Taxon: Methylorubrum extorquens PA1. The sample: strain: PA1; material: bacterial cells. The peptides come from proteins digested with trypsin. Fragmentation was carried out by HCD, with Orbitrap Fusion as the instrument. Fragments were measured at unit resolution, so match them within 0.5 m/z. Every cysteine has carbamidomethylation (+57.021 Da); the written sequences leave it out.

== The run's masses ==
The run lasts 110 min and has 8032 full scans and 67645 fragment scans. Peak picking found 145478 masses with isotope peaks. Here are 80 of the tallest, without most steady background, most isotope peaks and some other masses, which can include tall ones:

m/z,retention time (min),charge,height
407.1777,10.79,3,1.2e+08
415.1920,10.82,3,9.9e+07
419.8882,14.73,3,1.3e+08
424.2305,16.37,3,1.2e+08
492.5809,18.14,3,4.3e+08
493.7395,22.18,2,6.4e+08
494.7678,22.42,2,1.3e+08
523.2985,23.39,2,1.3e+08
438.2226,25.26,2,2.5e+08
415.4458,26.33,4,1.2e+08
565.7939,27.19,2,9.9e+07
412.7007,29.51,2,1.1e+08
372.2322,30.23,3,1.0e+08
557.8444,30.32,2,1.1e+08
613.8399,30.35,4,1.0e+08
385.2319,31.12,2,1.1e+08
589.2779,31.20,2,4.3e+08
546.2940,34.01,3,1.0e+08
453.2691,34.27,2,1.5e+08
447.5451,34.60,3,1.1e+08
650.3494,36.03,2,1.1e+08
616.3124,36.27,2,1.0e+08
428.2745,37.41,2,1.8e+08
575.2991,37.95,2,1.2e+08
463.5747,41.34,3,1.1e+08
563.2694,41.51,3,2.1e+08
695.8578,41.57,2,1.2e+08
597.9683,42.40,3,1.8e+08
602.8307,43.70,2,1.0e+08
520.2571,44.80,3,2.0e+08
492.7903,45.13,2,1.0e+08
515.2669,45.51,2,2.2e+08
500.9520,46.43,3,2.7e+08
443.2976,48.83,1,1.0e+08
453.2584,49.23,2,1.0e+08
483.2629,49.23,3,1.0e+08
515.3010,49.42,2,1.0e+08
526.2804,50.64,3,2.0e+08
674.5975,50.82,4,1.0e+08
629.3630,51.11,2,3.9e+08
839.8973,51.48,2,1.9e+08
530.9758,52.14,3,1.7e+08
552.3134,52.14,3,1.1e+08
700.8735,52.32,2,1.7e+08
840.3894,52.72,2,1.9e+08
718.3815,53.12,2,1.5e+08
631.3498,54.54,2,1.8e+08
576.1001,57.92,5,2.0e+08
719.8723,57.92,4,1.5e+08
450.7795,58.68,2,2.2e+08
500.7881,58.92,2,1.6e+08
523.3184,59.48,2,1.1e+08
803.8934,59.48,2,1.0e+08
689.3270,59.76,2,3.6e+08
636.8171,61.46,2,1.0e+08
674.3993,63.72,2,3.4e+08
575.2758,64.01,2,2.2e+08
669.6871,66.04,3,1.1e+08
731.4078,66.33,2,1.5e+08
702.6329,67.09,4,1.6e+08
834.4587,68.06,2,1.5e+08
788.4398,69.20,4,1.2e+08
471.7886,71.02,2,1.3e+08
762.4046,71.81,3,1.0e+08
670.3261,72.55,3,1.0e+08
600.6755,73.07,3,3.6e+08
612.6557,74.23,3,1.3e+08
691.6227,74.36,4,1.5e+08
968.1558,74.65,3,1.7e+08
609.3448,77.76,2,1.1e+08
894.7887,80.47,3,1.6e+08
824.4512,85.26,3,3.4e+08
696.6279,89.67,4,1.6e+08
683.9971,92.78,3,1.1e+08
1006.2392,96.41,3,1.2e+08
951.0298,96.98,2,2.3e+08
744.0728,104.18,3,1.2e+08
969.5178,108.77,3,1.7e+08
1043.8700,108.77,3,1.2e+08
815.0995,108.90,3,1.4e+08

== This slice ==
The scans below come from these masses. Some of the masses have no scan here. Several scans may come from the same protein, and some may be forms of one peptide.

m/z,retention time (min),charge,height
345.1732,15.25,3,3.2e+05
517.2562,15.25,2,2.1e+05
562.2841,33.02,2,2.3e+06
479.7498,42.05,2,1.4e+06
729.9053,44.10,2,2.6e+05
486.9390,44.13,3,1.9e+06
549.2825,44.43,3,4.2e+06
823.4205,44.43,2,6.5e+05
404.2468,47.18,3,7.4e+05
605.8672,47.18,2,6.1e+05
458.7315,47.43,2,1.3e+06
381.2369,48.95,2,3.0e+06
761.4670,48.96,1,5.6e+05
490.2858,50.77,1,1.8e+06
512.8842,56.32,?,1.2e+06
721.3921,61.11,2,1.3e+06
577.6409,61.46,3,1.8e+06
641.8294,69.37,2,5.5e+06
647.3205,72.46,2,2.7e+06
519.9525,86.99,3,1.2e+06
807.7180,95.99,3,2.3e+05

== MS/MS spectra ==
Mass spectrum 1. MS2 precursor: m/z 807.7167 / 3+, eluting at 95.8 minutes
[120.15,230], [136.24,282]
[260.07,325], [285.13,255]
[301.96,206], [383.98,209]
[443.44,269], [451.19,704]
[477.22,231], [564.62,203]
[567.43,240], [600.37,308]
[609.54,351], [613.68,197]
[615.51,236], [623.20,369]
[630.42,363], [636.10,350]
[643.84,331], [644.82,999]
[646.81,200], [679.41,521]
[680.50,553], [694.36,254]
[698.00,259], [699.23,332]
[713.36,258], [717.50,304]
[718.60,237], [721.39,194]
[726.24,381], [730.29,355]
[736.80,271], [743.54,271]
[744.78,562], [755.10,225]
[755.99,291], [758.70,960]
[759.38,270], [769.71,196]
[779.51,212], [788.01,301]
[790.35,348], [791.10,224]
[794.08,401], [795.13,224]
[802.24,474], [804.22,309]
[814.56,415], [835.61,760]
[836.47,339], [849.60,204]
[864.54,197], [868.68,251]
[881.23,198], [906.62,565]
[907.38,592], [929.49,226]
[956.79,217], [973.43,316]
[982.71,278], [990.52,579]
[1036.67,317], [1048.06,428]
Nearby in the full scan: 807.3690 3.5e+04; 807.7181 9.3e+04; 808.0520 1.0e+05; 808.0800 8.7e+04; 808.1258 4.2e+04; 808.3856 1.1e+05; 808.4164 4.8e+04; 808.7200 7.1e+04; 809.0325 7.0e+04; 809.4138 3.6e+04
Putative peptide: no confident match

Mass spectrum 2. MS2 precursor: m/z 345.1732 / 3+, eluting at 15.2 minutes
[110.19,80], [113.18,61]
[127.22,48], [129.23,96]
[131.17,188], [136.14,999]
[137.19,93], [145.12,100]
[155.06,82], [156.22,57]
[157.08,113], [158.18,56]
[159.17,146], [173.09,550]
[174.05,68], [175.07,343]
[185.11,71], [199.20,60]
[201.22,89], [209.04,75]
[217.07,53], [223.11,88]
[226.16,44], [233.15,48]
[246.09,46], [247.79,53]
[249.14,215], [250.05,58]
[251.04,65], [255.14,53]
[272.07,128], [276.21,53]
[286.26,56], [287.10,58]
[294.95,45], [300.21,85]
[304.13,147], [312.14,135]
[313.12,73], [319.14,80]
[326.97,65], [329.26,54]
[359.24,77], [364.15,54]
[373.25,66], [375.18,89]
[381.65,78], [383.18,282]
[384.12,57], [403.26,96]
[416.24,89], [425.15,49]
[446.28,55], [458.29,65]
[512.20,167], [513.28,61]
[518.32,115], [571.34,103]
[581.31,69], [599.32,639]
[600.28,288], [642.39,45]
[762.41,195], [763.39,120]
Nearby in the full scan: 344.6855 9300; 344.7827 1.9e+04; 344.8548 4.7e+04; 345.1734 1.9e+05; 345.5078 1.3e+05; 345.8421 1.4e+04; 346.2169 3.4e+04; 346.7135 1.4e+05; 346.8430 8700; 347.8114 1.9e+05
Putative peptide: ASLYSEAHR
Chance of being right: 99%
From: Putative pyridoxamine 5'-phosphate oxidase, putative flavin-nucleotide-binding protein (TK0001_0051, A0A2N9AH12, Methylorubrum extorquens)
Assignments:
* 175.07 = y1 +R
* 312.14 = y2 +H
* 383.18 = y3 +A
* 512.20 = y4 +E
* 599.32 = y5 +S
* 300.21 = y5²⁺
* 762.41 = y6 +Y
* 381.65 = y6²⁺
* 159.17 = b2 +AS
* 272.07 = b3 +L
* 157.08 = y1-H2O
* 110.19 = imm. H
* 136.14 = imm. Y
* 384.12 = y3 isotope
* 513.28 = y4 isotope
* 600.28 = y5 isotope
* 763.39 = y6 isotope

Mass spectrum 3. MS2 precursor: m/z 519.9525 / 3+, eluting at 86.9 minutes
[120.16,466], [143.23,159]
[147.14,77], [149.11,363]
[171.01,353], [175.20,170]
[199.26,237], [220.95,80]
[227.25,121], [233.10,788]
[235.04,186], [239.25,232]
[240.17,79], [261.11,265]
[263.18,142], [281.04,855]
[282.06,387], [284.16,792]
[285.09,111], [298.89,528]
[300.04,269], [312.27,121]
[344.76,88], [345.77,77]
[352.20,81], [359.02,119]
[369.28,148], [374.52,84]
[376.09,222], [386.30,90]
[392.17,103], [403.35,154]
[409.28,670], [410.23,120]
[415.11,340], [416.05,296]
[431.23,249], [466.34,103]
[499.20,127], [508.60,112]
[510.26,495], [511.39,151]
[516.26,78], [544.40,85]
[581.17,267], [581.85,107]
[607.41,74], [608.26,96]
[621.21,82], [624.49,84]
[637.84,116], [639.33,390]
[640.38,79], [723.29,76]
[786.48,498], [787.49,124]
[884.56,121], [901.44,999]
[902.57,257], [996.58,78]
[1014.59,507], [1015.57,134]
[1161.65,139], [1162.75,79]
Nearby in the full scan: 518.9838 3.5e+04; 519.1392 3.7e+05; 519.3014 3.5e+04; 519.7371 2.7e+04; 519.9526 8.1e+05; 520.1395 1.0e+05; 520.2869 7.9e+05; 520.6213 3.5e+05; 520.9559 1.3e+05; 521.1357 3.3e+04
Putative peptide: IGLLFIDFETPHR
Chance of being right: 99%
From: Putative pyridoxamine 5'-phosphate oxidase, putative flavin-nucleotide-binding protein (TK0001_0051, A0A2N9AH12, Methylorubrum extorquens)
Assignments:
* 175.20 = y1 +R
* 312.27 = y2 +H
* 409.28 = y3 +P
* 510.26 = y4 +T
* 639.33 = y5 +E
* 786.48 = y6 +F
* 901.44 = y7 +D
* 1014.59 = y8 +I
* 1161.65 = y9 +F
* 581.17 = y9²⁺
* 637.84 = y10²⁺ +L
* 723.29 = y12²⁺ +GL
* 171.01 = b2 +IG
* 284.16 = b3 +L
* 544.40 = b5 +LF
* 996.58 = y8-H2O
* 143.23 = a2
* 369.28 = a4
* 120.16 = imm. F
* 410.23 = y3 isotope
* 511.39 = y4 isotope
* 640.38 = y5 isotope
* 787.49 = y6 isotope
* 902.57 = y7 isotope
* 1015.57 = y8 isotope
* 1162.75 = y9 isotope

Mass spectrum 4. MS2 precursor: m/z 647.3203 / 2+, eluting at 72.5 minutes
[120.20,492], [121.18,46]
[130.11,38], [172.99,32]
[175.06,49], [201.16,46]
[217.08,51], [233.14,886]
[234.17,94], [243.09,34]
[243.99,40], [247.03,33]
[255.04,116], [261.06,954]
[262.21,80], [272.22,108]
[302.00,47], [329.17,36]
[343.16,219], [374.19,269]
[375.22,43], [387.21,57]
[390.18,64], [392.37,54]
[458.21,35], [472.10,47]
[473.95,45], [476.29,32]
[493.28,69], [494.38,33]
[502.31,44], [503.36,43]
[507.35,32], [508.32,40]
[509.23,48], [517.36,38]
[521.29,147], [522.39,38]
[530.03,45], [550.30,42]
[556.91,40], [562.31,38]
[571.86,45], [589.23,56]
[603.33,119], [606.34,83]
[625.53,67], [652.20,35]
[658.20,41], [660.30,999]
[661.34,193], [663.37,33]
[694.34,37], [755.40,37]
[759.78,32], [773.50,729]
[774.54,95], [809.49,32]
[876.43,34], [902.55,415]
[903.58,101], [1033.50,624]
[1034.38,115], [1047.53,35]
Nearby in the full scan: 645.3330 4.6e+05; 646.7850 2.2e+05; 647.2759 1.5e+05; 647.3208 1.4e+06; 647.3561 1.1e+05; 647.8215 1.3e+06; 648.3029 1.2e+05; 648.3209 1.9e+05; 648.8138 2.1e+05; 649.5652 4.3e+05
Putative peptide: FLMEIGMEAPR
Chance of being right: 99%
From: MxaR protein, predicted ATPase (mxaR, A0A2N9AKL9, Methylorubrum extorquens)
Assignments:
* 175.06 = y1 +R
* 272.22 = y2 +P
* 343.16 = y3 +A
* 472.10 = y4 +E
* 603.33 = y5 +M
* 660.30 = y6 +G
* 773.50 = y7 +I
* 902.55 = y8 +E
* 1033.50 = y9 +M
* 517.36 = y9²⁺
* 261.06 = b2 +FL
* 392.37 = b3 +M
* 521.29 = b4 +E
* 255.04 = y2-NH3
* 755.40 = y7-H2O
* 243.09 = b2-H2O
* 374.19 = b3-H2O
* 233.14 = a2
* 493.28 = a4
* 606.34 = a5
* 663.37 = a6
* 375.22 = b3-H2O isotope
* 522.39 = b4 isotope
* 661.34 = y6 isotope
* 774.54 = y7 isotope
* 903.58 = y8 isotope
* 1034.38 = y9 isotope

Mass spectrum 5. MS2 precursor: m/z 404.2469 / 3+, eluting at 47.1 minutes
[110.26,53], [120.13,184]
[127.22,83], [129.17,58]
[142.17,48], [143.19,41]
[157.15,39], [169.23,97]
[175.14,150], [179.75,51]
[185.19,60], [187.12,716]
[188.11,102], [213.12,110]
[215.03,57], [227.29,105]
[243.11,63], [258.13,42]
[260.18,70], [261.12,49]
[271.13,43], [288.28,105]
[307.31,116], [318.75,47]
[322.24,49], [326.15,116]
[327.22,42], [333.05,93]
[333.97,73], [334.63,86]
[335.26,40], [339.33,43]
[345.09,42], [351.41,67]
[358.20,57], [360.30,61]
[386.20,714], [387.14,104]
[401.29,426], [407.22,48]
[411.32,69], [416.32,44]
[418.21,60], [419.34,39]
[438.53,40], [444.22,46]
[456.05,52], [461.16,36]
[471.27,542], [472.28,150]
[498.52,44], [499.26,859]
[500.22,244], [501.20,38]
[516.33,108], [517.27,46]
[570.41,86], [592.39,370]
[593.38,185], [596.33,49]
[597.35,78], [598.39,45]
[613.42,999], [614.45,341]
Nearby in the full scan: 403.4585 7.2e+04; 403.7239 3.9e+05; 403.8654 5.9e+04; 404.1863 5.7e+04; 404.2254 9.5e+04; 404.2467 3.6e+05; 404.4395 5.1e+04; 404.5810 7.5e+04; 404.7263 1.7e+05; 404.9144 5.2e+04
Putative peptide: RTQIVPDLIR
Chance of being right: 99%
From: MxaR protein, predicted ATPase (mxaR, A0A2N9AKL9, Methylorubrum extorquens)
Assignments:
* 175.14 = y1 +R
* 288.28 = y2 +I
* 401.29 = y3 +L
* 516.33 = y4 +D
* 613.42 = y5 +P
* 307.31 = y5²⁺
* 258.13 = b2 +RT
* 386.20 = b3 +Q
* 499.26 = b4 +I
* 157.15 = y1-H2O
* 129.17 = a1
* 358.20 = a3
* 471.27 = a4
* 387.14 = b3 isotope
* 500.22 = b4 isotope
* 517.27 = y4 isotope
* 614.45 = y5 isotope

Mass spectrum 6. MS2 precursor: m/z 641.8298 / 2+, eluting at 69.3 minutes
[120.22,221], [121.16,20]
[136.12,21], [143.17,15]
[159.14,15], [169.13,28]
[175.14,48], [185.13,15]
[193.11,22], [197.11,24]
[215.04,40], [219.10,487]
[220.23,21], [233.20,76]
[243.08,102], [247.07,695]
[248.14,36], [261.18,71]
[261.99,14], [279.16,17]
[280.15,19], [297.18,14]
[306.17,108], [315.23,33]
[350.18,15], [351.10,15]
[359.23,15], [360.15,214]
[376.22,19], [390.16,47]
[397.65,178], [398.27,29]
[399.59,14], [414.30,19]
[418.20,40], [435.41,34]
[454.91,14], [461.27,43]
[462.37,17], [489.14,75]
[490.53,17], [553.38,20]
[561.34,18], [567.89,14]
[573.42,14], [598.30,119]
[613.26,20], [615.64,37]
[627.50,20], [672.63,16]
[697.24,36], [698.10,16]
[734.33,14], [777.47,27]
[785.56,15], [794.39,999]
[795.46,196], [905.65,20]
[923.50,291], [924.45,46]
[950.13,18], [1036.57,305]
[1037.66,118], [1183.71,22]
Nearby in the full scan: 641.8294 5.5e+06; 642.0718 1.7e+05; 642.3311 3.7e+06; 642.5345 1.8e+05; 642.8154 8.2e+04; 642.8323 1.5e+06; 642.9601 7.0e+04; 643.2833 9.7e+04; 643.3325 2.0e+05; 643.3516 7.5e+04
Putative peptide: VFLEPVYEMR
Chance of being right: 99%
From: MxaR protein, predicted ATPase (mxaR, A0A2N9AKL9, Methylorubrum extorquens)
Assignments:
* 175.14 = y1 +R
* 306.17 = y2 +M
* 435.41 = y3 +E
* 598.30 = y4 +Y
* 697.24 = y5 +V
* 794.39 = y6 +P
* 397.65 = y6²⁺
* 923.50 = y7 +E
* 1036.57 = y8 +L
* 1183.71 = y9 +F
* 247.07 = b2 +VF
* 360.15 = b3 +L
* 489.14 = b4 +E
* 418.20 = y3-NH3
* 777.47 = y6-NH3
* 219.10 = a2
* 461.27 = a4
* 120.22 = imm. F
* 136.12 = imm. Y
* 698.10 = y5 isotope
* 795.46 = y6 isotope
* 924.45 = y7 isotope
* 1037.66 = y8 isotope

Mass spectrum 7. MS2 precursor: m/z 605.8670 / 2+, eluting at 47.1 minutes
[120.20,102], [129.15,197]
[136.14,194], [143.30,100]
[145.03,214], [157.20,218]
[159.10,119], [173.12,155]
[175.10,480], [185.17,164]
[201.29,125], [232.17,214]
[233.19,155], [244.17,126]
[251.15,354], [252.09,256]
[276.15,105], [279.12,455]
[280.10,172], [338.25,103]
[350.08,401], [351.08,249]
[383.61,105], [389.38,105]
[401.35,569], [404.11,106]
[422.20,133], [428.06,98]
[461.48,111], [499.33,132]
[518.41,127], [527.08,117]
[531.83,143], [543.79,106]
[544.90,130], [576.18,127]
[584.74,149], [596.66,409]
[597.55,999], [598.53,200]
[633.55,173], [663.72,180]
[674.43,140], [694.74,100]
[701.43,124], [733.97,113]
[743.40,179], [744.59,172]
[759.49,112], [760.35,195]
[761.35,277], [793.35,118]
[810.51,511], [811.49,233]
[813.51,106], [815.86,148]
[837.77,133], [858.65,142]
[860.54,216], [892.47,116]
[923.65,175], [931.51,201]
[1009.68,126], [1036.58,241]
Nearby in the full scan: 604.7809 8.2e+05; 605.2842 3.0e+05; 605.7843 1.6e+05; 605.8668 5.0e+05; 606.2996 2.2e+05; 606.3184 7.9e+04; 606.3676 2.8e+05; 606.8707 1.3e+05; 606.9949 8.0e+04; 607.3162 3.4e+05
Same neutral mass as scan 5, in a different charge state and at about the same time. Recurring here: scan 5's b4, y1 and y3.
Putative peptide: RTQIVPDLIR
Chance of being right: 95%
From: MxaR protein, predicted ATPase (mxaR, A0A2N9AKL9, Methylorubrum extorquens)
Assignments:
* 175.10 = y1 +R
* 401.35 = y3 +LI
* 499.33 = b4
* 810.51 = b7 +VPD
* 923.65 = b8 +L
* 1036.58 = b9 +I
* 157.20 = y1-H2O
* 129.15 = a1
* 596.66 = precursor-H2O²⁺
* 811.49 = b7 isotope

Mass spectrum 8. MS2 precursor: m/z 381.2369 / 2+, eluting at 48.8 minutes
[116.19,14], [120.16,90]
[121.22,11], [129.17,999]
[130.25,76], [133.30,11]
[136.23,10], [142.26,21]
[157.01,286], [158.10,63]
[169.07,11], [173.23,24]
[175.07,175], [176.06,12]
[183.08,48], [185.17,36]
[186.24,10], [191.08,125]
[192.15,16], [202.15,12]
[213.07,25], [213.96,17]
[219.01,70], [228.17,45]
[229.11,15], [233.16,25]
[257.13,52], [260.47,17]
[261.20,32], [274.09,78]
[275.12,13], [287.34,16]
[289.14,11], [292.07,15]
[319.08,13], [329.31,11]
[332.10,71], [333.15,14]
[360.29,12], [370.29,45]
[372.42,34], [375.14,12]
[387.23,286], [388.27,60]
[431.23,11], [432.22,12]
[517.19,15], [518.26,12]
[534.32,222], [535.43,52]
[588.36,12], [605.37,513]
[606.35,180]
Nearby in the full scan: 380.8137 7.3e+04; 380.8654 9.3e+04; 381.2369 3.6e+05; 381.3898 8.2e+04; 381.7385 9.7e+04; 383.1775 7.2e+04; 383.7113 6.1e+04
Putative peptide: GVAFLVR
Chance of being right: 99%
From: MxaR protein, predicted ATPase (mxaR, A0A2N9AKL9, Methylorubrum extorquens)
Assignments:
* 175.07 = y1 +R
* 274.09 = y2 +V
* 387.23 = y3 +L
* 534.32 = y4 +F
* 605.37 = y5 +A
* 157.01 = b2 +GV
* 228.17 = b3 +A
* 257.13 = y2-NH3
* 370.29 = y3-NH3
* 129.17 = a2
* 120.16 = imm. F
* 388.27 = y3 isotope
* 535.43 = y4 isotope
* 606.35 = y5 isotope

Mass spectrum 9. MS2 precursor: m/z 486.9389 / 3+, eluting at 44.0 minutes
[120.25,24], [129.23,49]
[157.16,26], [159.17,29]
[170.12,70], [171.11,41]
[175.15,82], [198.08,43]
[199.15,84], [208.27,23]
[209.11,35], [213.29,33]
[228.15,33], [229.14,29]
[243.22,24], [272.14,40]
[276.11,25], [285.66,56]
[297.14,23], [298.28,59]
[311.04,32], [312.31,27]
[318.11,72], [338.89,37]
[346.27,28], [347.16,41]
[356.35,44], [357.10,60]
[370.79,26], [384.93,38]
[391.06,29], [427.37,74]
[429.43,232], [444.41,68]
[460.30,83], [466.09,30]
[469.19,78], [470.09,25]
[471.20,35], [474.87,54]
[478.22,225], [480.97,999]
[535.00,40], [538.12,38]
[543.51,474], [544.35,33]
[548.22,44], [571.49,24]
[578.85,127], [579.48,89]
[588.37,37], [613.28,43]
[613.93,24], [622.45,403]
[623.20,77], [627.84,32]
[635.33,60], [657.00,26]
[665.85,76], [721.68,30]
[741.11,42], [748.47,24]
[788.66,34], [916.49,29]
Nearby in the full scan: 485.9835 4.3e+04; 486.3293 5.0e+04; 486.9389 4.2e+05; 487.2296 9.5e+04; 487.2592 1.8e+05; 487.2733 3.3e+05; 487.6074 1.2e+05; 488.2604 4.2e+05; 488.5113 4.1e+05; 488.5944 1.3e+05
Putative peptide: QSSALDRLQLATR
Chance of being right: 99%
From: Uncharacterized protein (BK022_07780, A0A1S1P7S9, Methylorubrum extorquens)
Assignments:
* 175.15 = y1 +R
* 276.11 = y2 +T
* 347.16 = y3 +A
* 460.30 = y4 +L
* 588.37 = y5 +Q
* 429.43 = y7²⁺ +RL
* 543.51 = y9²⁺ +LD
* 578.85 = y10²⁺ +A
* 622.45 = y11²⁺ +S
* 665.85 = y12²⁺ +S
* 198.08 = b2-H2O
* 199.15 = b2-NH3
* 469.19 = b5-H2O
* 478.22 = y8-NH3²⁺ or y8-H2O²⁺
* 480.97 = precursor-H2O³⁺
* 470.09 = b5-H2O isotope

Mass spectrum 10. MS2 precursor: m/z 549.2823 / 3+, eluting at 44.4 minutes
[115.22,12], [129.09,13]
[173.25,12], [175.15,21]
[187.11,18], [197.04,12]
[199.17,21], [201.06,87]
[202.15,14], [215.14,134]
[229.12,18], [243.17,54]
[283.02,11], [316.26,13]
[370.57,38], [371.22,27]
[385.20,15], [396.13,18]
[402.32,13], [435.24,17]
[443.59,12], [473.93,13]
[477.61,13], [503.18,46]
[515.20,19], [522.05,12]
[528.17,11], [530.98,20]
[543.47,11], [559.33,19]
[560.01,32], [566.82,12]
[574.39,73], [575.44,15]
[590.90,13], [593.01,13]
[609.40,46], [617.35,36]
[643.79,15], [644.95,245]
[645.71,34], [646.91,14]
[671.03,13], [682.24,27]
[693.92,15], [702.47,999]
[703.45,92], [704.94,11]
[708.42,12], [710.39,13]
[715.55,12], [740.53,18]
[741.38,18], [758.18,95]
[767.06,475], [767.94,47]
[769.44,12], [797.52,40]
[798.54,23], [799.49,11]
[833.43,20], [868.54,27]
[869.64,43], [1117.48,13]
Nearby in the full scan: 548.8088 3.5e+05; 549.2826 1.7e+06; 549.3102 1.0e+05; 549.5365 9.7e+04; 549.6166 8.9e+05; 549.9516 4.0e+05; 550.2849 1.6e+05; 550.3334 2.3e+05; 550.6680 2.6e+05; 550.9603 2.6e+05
Putative peptide: IEDAVRECVASQLR
Chance of being right: 99%
From: Uncharacterized protein (BK022_07780, A0A1S1P7S9, Methylorubrum extorquens)
Assignments:
* 175.15 = y1 +R
* 503.18 = y4 +SQL
* 574.39 = y5 +A
* 833.43 = y7 +CV
* 560.01 = y9²⁺ +RE
* 609.40 = y10²⁺ +V
* 644.95 = y11²⁺ +A
* 702.47 = y12²⁺ +D
* 767.06 = y13²⁺ +E
* 243.17 = b2 +IE
* 758.18 = y13-H2O²⁺
* 215.14 = a2
* 575.44 = y5 isotope

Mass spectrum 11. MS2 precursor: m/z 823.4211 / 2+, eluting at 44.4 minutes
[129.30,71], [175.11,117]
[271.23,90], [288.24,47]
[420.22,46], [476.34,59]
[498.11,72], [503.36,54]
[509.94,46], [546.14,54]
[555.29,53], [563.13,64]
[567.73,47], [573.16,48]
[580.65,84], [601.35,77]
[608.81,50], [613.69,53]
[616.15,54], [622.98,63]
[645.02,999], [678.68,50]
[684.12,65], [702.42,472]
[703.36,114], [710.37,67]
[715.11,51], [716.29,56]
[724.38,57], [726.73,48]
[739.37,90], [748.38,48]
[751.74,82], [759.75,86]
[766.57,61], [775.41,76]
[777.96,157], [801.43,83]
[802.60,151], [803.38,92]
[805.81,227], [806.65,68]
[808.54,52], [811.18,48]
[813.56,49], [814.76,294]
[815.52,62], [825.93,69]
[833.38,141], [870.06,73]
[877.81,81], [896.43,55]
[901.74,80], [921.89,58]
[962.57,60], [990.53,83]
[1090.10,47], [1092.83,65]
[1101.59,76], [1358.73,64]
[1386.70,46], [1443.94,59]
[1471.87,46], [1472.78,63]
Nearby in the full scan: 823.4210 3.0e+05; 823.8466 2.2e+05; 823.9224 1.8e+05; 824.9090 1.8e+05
The same neutral mass as scan 10, at another charge and at about the same time. The peaks in common include that scan's y1, y4, y7, y11²⁺ and y12²⁺.
Putative peptide: IEDAVRECVASQLR
Chance of being right: 99%
From: Uncharacterized protein (BK022_07780, A0A1S1P7S9, Methylorubrum extorquens)
Assignments:
* 175.11 = y1 +R
* 288.24 = y2 +L
* 503.36 = y4 +SQ
* 833.38 = y7 +CVA
* 962.57 = y8 +E
* 645.02 = y11²⁺ +AVR
* 702.42 = y12²⁺ +D
* 813.56 = b7
* 1358.73 = b12
* 1471.87 = b13 +L
* 271.23 = y2-NH3
* 1101.59 = y9-NH3
* 1386.70 = y12-NH3
* 814.76 = precursor-H2O²⁺

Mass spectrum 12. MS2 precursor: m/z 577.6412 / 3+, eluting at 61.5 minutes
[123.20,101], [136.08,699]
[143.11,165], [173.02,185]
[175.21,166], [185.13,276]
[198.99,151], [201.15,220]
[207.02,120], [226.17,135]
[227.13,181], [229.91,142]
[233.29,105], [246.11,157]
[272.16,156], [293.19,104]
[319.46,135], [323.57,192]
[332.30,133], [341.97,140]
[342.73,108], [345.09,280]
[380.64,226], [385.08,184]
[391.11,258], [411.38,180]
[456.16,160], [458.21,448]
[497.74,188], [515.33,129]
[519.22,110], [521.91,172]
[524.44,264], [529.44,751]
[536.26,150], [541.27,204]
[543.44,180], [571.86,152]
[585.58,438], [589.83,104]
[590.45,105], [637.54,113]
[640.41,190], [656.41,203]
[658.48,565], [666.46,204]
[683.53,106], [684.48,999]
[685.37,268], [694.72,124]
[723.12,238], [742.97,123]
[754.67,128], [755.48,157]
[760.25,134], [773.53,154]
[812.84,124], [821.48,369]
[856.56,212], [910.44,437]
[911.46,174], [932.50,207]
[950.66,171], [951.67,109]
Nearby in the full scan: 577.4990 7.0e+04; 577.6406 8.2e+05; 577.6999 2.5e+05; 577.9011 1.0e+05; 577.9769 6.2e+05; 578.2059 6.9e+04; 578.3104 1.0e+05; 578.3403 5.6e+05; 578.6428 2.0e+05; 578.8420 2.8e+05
Putative peptide: EGRLEVPEYEALVAR
Chance of being right: 99%
From: Putative pyridoxamine 5'-phosphate oxidase, putative flavin-nucleotide-binding protein (TK0001_0051, A0A2N9AH12, Methylorubrum extorquens)
Assignments:
* 175.21 = y1 +R
* 246.11 = y2 +A
* 345.09 = y3 +V
* 458.21 = y4 +L
* 229.91 = y4²⁺
* 529.44 = y5 +A
* 658.48 = y6 +E
* 821.48 = y7 +Y
* 411.38 = y7²⁺
* 950.66 = y8 +E
* 524.44 = y9²⁺ +P
* 585.58 = b5
* 293.19 = b5²⁺
* 684.48 = b6 +V
* 910.44 = b8 +PE
* 637.54 = b11²⁺ +YEA
* 640.41 = y6-H2O
* 666.46 = b6-H2O
* 456.16 = b4 or b8²⁺
* 571.86 = precursor-H2O³⁺
* 136.08 = imm. Y
* 685.37 = b6 isotope
* 911.46 = b8 isotope
* 951.67 = y8 isotope

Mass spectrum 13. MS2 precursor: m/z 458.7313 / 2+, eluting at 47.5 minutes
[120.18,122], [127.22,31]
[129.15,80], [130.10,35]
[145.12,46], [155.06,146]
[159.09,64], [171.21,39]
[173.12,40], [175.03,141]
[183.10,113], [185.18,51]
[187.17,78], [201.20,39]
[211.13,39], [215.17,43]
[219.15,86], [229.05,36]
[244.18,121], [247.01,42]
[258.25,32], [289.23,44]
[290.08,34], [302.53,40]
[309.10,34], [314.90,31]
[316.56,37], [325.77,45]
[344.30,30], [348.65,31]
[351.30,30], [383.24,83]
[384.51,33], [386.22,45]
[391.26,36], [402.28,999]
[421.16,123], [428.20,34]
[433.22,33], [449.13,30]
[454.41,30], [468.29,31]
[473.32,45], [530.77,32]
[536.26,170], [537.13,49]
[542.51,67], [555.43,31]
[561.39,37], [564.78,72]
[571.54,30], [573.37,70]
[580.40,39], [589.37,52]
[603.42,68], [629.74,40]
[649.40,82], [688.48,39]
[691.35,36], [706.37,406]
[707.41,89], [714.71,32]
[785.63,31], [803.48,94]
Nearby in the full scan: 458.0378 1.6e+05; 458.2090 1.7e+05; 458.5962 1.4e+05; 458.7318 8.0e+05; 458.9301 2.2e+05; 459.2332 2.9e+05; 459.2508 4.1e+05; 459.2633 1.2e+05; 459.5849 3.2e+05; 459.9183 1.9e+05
Putative peptide: LPGIDMDR
Chance of being right: 99%
From: MxaR protein, predicted ATPase (mxaR, A0A2N9AKL9, Methylorubrum extorquens)
Assignments:
* 175.03 = y1 +R
* 421.16 = y3 +MD
* 536.26 = y4 +D
* 649.40 = y5 +I
* 706.37 = y6 +G
* 803.48 = y7 +P
* 402.28 = y7²⁺
* 211.13 = b2 +LP
* 183.10 = a2
* 537.13 = y4 isotope
* 707.41 = y6 isotope

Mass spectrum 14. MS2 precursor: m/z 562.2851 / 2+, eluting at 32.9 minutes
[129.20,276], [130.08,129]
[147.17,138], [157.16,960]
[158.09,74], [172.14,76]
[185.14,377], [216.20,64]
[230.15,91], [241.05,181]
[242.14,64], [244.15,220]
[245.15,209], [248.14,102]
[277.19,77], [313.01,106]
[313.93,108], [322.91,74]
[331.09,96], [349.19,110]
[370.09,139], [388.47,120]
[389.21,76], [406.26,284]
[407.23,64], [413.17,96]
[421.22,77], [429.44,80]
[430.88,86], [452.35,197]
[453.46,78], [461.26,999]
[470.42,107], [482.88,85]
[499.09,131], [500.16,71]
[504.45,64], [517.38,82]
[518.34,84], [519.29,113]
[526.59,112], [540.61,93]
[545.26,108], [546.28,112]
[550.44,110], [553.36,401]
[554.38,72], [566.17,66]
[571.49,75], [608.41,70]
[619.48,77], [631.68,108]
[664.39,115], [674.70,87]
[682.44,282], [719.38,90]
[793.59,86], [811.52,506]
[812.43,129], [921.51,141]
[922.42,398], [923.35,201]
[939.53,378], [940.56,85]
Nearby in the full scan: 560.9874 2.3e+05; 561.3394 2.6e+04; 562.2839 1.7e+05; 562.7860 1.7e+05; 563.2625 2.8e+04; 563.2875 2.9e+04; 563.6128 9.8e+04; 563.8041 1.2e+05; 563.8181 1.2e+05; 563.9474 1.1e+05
Putative peptide: ALQEEFGTTK
Chance of being right: 99%
From: Putative pyridoxamine 5'-phosphate oxidase, putative flavin-nucleotide-binding protein (TK0001_0051, A0A2N9AH12, Methylorubrum extorquens)
Assignments:
* 147.17 = y1 +K
* 248.14 = y2 +T
* 349.19 = y3 +T
* 406.26 = y4 +G
* 277.19 = y5²⁺ +F
* 682.44 = y6 +E
* 811.52 = y7 +E
* 939.53 = y8 +Q
* 470.42 = y8²⁺
* 185.14 = b2 +AL
* 571.49 = b5 +QEE
* 129.20 = y1-H2O
* 389.21 = y4-NH3
* 664.39 = y6-H2O
* 921.51 = y8-H2O
* 461.26 = y8-H2O²⁺
* 157.16 = a2
* 407.23 = y4 isotope
* 812.43 = y7 isotope
* 940.56 = y8 isotope

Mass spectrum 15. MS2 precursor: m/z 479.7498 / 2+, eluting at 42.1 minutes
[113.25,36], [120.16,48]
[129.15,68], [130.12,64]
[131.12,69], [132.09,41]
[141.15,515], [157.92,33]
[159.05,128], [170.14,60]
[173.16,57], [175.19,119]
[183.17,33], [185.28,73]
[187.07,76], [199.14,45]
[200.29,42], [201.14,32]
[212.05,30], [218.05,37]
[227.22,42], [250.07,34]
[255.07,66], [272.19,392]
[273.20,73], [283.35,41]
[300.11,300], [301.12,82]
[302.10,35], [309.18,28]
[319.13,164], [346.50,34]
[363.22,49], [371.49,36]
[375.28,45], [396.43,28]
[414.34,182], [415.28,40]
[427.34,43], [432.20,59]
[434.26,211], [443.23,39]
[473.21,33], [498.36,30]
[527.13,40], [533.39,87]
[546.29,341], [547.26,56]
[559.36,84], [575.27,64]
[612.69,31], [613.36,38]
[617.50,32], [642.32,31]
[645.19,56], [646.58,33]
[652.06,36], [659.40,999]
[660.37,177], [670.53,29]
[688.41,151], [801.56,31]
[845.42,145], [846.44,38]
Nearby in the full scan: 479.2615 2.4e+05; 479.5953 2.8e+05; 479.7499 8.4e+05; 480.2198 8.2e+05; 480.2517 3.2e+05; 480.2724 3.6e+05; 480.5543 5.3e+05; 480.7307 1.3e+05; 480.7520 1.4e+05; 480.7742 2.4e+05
Putative peptide: IWINCPR
Chance of being right: 99%
From: Putative pyridoxamine 5'-phosphate oxidase, putative flavin-nucleotide-binding protein (TK0001_0051, A0A2N9AH12, Methylorubrum extorquens)
Assignments:
* 175.19 = y1 +R
* 432.20 = y3 +CP
* 546.29 = y4 +N
* 659.40 = y5 +I
* 845.42 = y6 +W
* 300.11 = b2 +IW
* 642.32 = y5-NH3
* 272.19 = y2 or a2
* 414.34 = y3-H2O or y6-H2O²⁺
* 159.05 = imm. W
* 547.26 = y4 isotope
* 660.37 = y5 isotope
* 846.44 = y6 isotope

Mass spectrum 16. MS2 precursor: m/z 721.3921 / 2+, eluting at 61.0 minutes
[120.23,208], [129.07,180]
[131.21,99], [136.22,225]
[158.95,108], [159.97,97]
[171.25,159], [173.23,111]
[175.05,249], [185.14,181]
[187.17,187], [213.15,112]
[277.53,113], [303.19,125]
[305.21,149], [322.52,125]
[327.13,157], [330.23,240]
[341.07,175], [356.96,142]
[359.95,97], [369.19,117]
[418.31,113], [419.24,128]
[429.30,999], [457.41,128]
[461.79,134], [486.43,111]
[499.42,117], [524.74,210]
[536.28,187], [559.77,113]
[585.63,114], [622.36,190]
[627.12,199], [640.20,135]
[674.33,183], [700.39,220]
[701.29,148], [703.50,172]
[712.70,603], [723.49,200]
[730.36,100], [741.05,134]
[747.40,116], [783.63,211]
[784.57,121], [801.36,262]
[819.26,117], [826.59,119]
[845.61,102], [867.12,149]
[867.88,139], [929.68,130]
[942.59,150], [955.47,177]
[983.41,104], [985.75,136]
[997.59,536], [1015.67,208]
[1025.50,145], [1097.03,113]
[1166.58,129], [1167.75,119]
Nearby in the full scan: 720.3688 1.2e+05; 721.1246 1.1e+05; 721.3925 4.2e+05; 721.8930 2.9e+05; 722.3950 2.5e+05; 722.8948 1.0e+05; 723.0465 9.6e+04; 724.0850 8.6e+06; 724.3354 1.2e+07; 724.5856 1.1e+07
Compared with scan 9, the neutral mass is about 17.03 Da lighter. Shared peaks include that scan's y1, y7²⁺ and y11²⁺.
Putative peptide: (-17.03)-QSSALDRLQLATR
Chance of being right: 98%
From: Uncharacterized protein (BK022_07780, A0A1S1P7S9, Methylorubrum extorquens)
Assignments:
* 175.05 = y1 +R
* 429.30 = y7²⁺
* 622.36 = y11²⁺
* 356.96 = b4
* 1166.58 = b11
* 330.23 = y3-NH3
* 712.70 = precursor-H2O²⁺
* 1167.75 = b11 isotope

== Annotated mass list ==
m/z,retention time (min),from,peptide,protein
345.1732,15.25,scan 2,ASLYSEAHR,"Putative pyridoxamine 5'-phosphate oxidase, putative flavin-nucleotide-binding protein (A0A2N9AH12)"
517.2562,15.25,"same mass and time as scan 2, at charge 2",ASLYSEAHR,"Putative pyridoxamine 5'-phosphate oxidase, putative flavin-nucleotide-binding protein (A0A2N9AH12)"
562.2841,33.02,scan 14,ALQEEFGTTK,"Putative pyridoxamine 5'-phosphate oxidase, putative flavin-nucleotide-binding protein (A0A2N9AH12)"
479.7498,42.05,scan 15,IWINCPR,"Putative pyridoxamine 5'-phosphate oxidase, putative flavin-nucleotide-binding protein (A0A2N9AH12)"
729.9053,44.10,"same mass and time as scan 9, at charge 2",QSSALDRLQLATR,Uncharacterized protein (A0A1S1P7S9)
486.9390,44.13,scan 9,QSSALDRLQLATR,Uncharacterized protein (A0A1S1P7S9)
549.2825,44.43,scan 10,IEDAVRECVASQLR,Uncharacterized protein (A0A1S1P7S9)
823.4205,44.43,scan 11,IEDAVRECVASQLR,Uncharacterized protein (A0A1S1P7S9)
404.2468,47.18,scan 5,RTQIVPDLIR,mxaR
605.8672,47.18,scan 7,RTQIVPDLIR,mxaR
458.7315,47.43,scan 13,LPGIDMDR,mxaR
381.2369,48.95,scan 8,GVAFLVR,mxaR
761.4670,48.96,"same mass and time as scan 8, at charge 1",GVAFLVR,mxaR
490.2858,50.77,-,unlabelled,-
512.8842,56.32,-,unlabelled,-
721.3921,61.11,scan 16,(-17.03)-QSSALDRLQLATR,Uncharacterized protein (A0A1S1P7S9)
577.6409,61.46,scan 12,EGRLEVPEYEALVAR,"Putative pyridoxamine 5'-phosphate oxidase, putative flavin-nucleotide-binding protein (A0A2N9AH12)"
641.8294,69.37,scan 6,VFLEPVYEMR,mxaR
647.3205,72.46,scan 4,FLMEIGMEAPR,mxaR
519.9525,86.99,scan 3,IGLLFIDFETPHR,"Putative pyridoxamine 5'-phosphate oxidase, putative flavin-nucleotide-binding protein (A0A2N9AH12)"
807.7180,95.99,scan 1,unlabelled,-

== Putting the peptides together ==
- Scans 2, 3, 12, 14 and 15: 5 peptides of Putative pyridoxamine 5'-phosphate oxidase, putative flavin-nucleotide-binding protein (TK0001_0051, A0A2N9AH12, Methylorubrum extorquens). These scans cover residues 2-20, 102-114, 147-153 and 200-214 of its 217 residues.
- Scans 4, 5, 6, 7, 8 and 13: 5 peptides of MxaR protein, predicted ATPase (mxaR, A0A2N9AKL9, Methylorubrum extorquens). These scans cover residues 179-189, 261-268, 278-284 and 315-334 of its 343 residues.
- Scans 9, 10, 11 and 16: 2 peptides of Uncharacterized protein (BK022_07780, A0A1S1P7S9, Methylorubrum extorquens). These scans cover residues 32-44 and 79-92 of its 101 residues.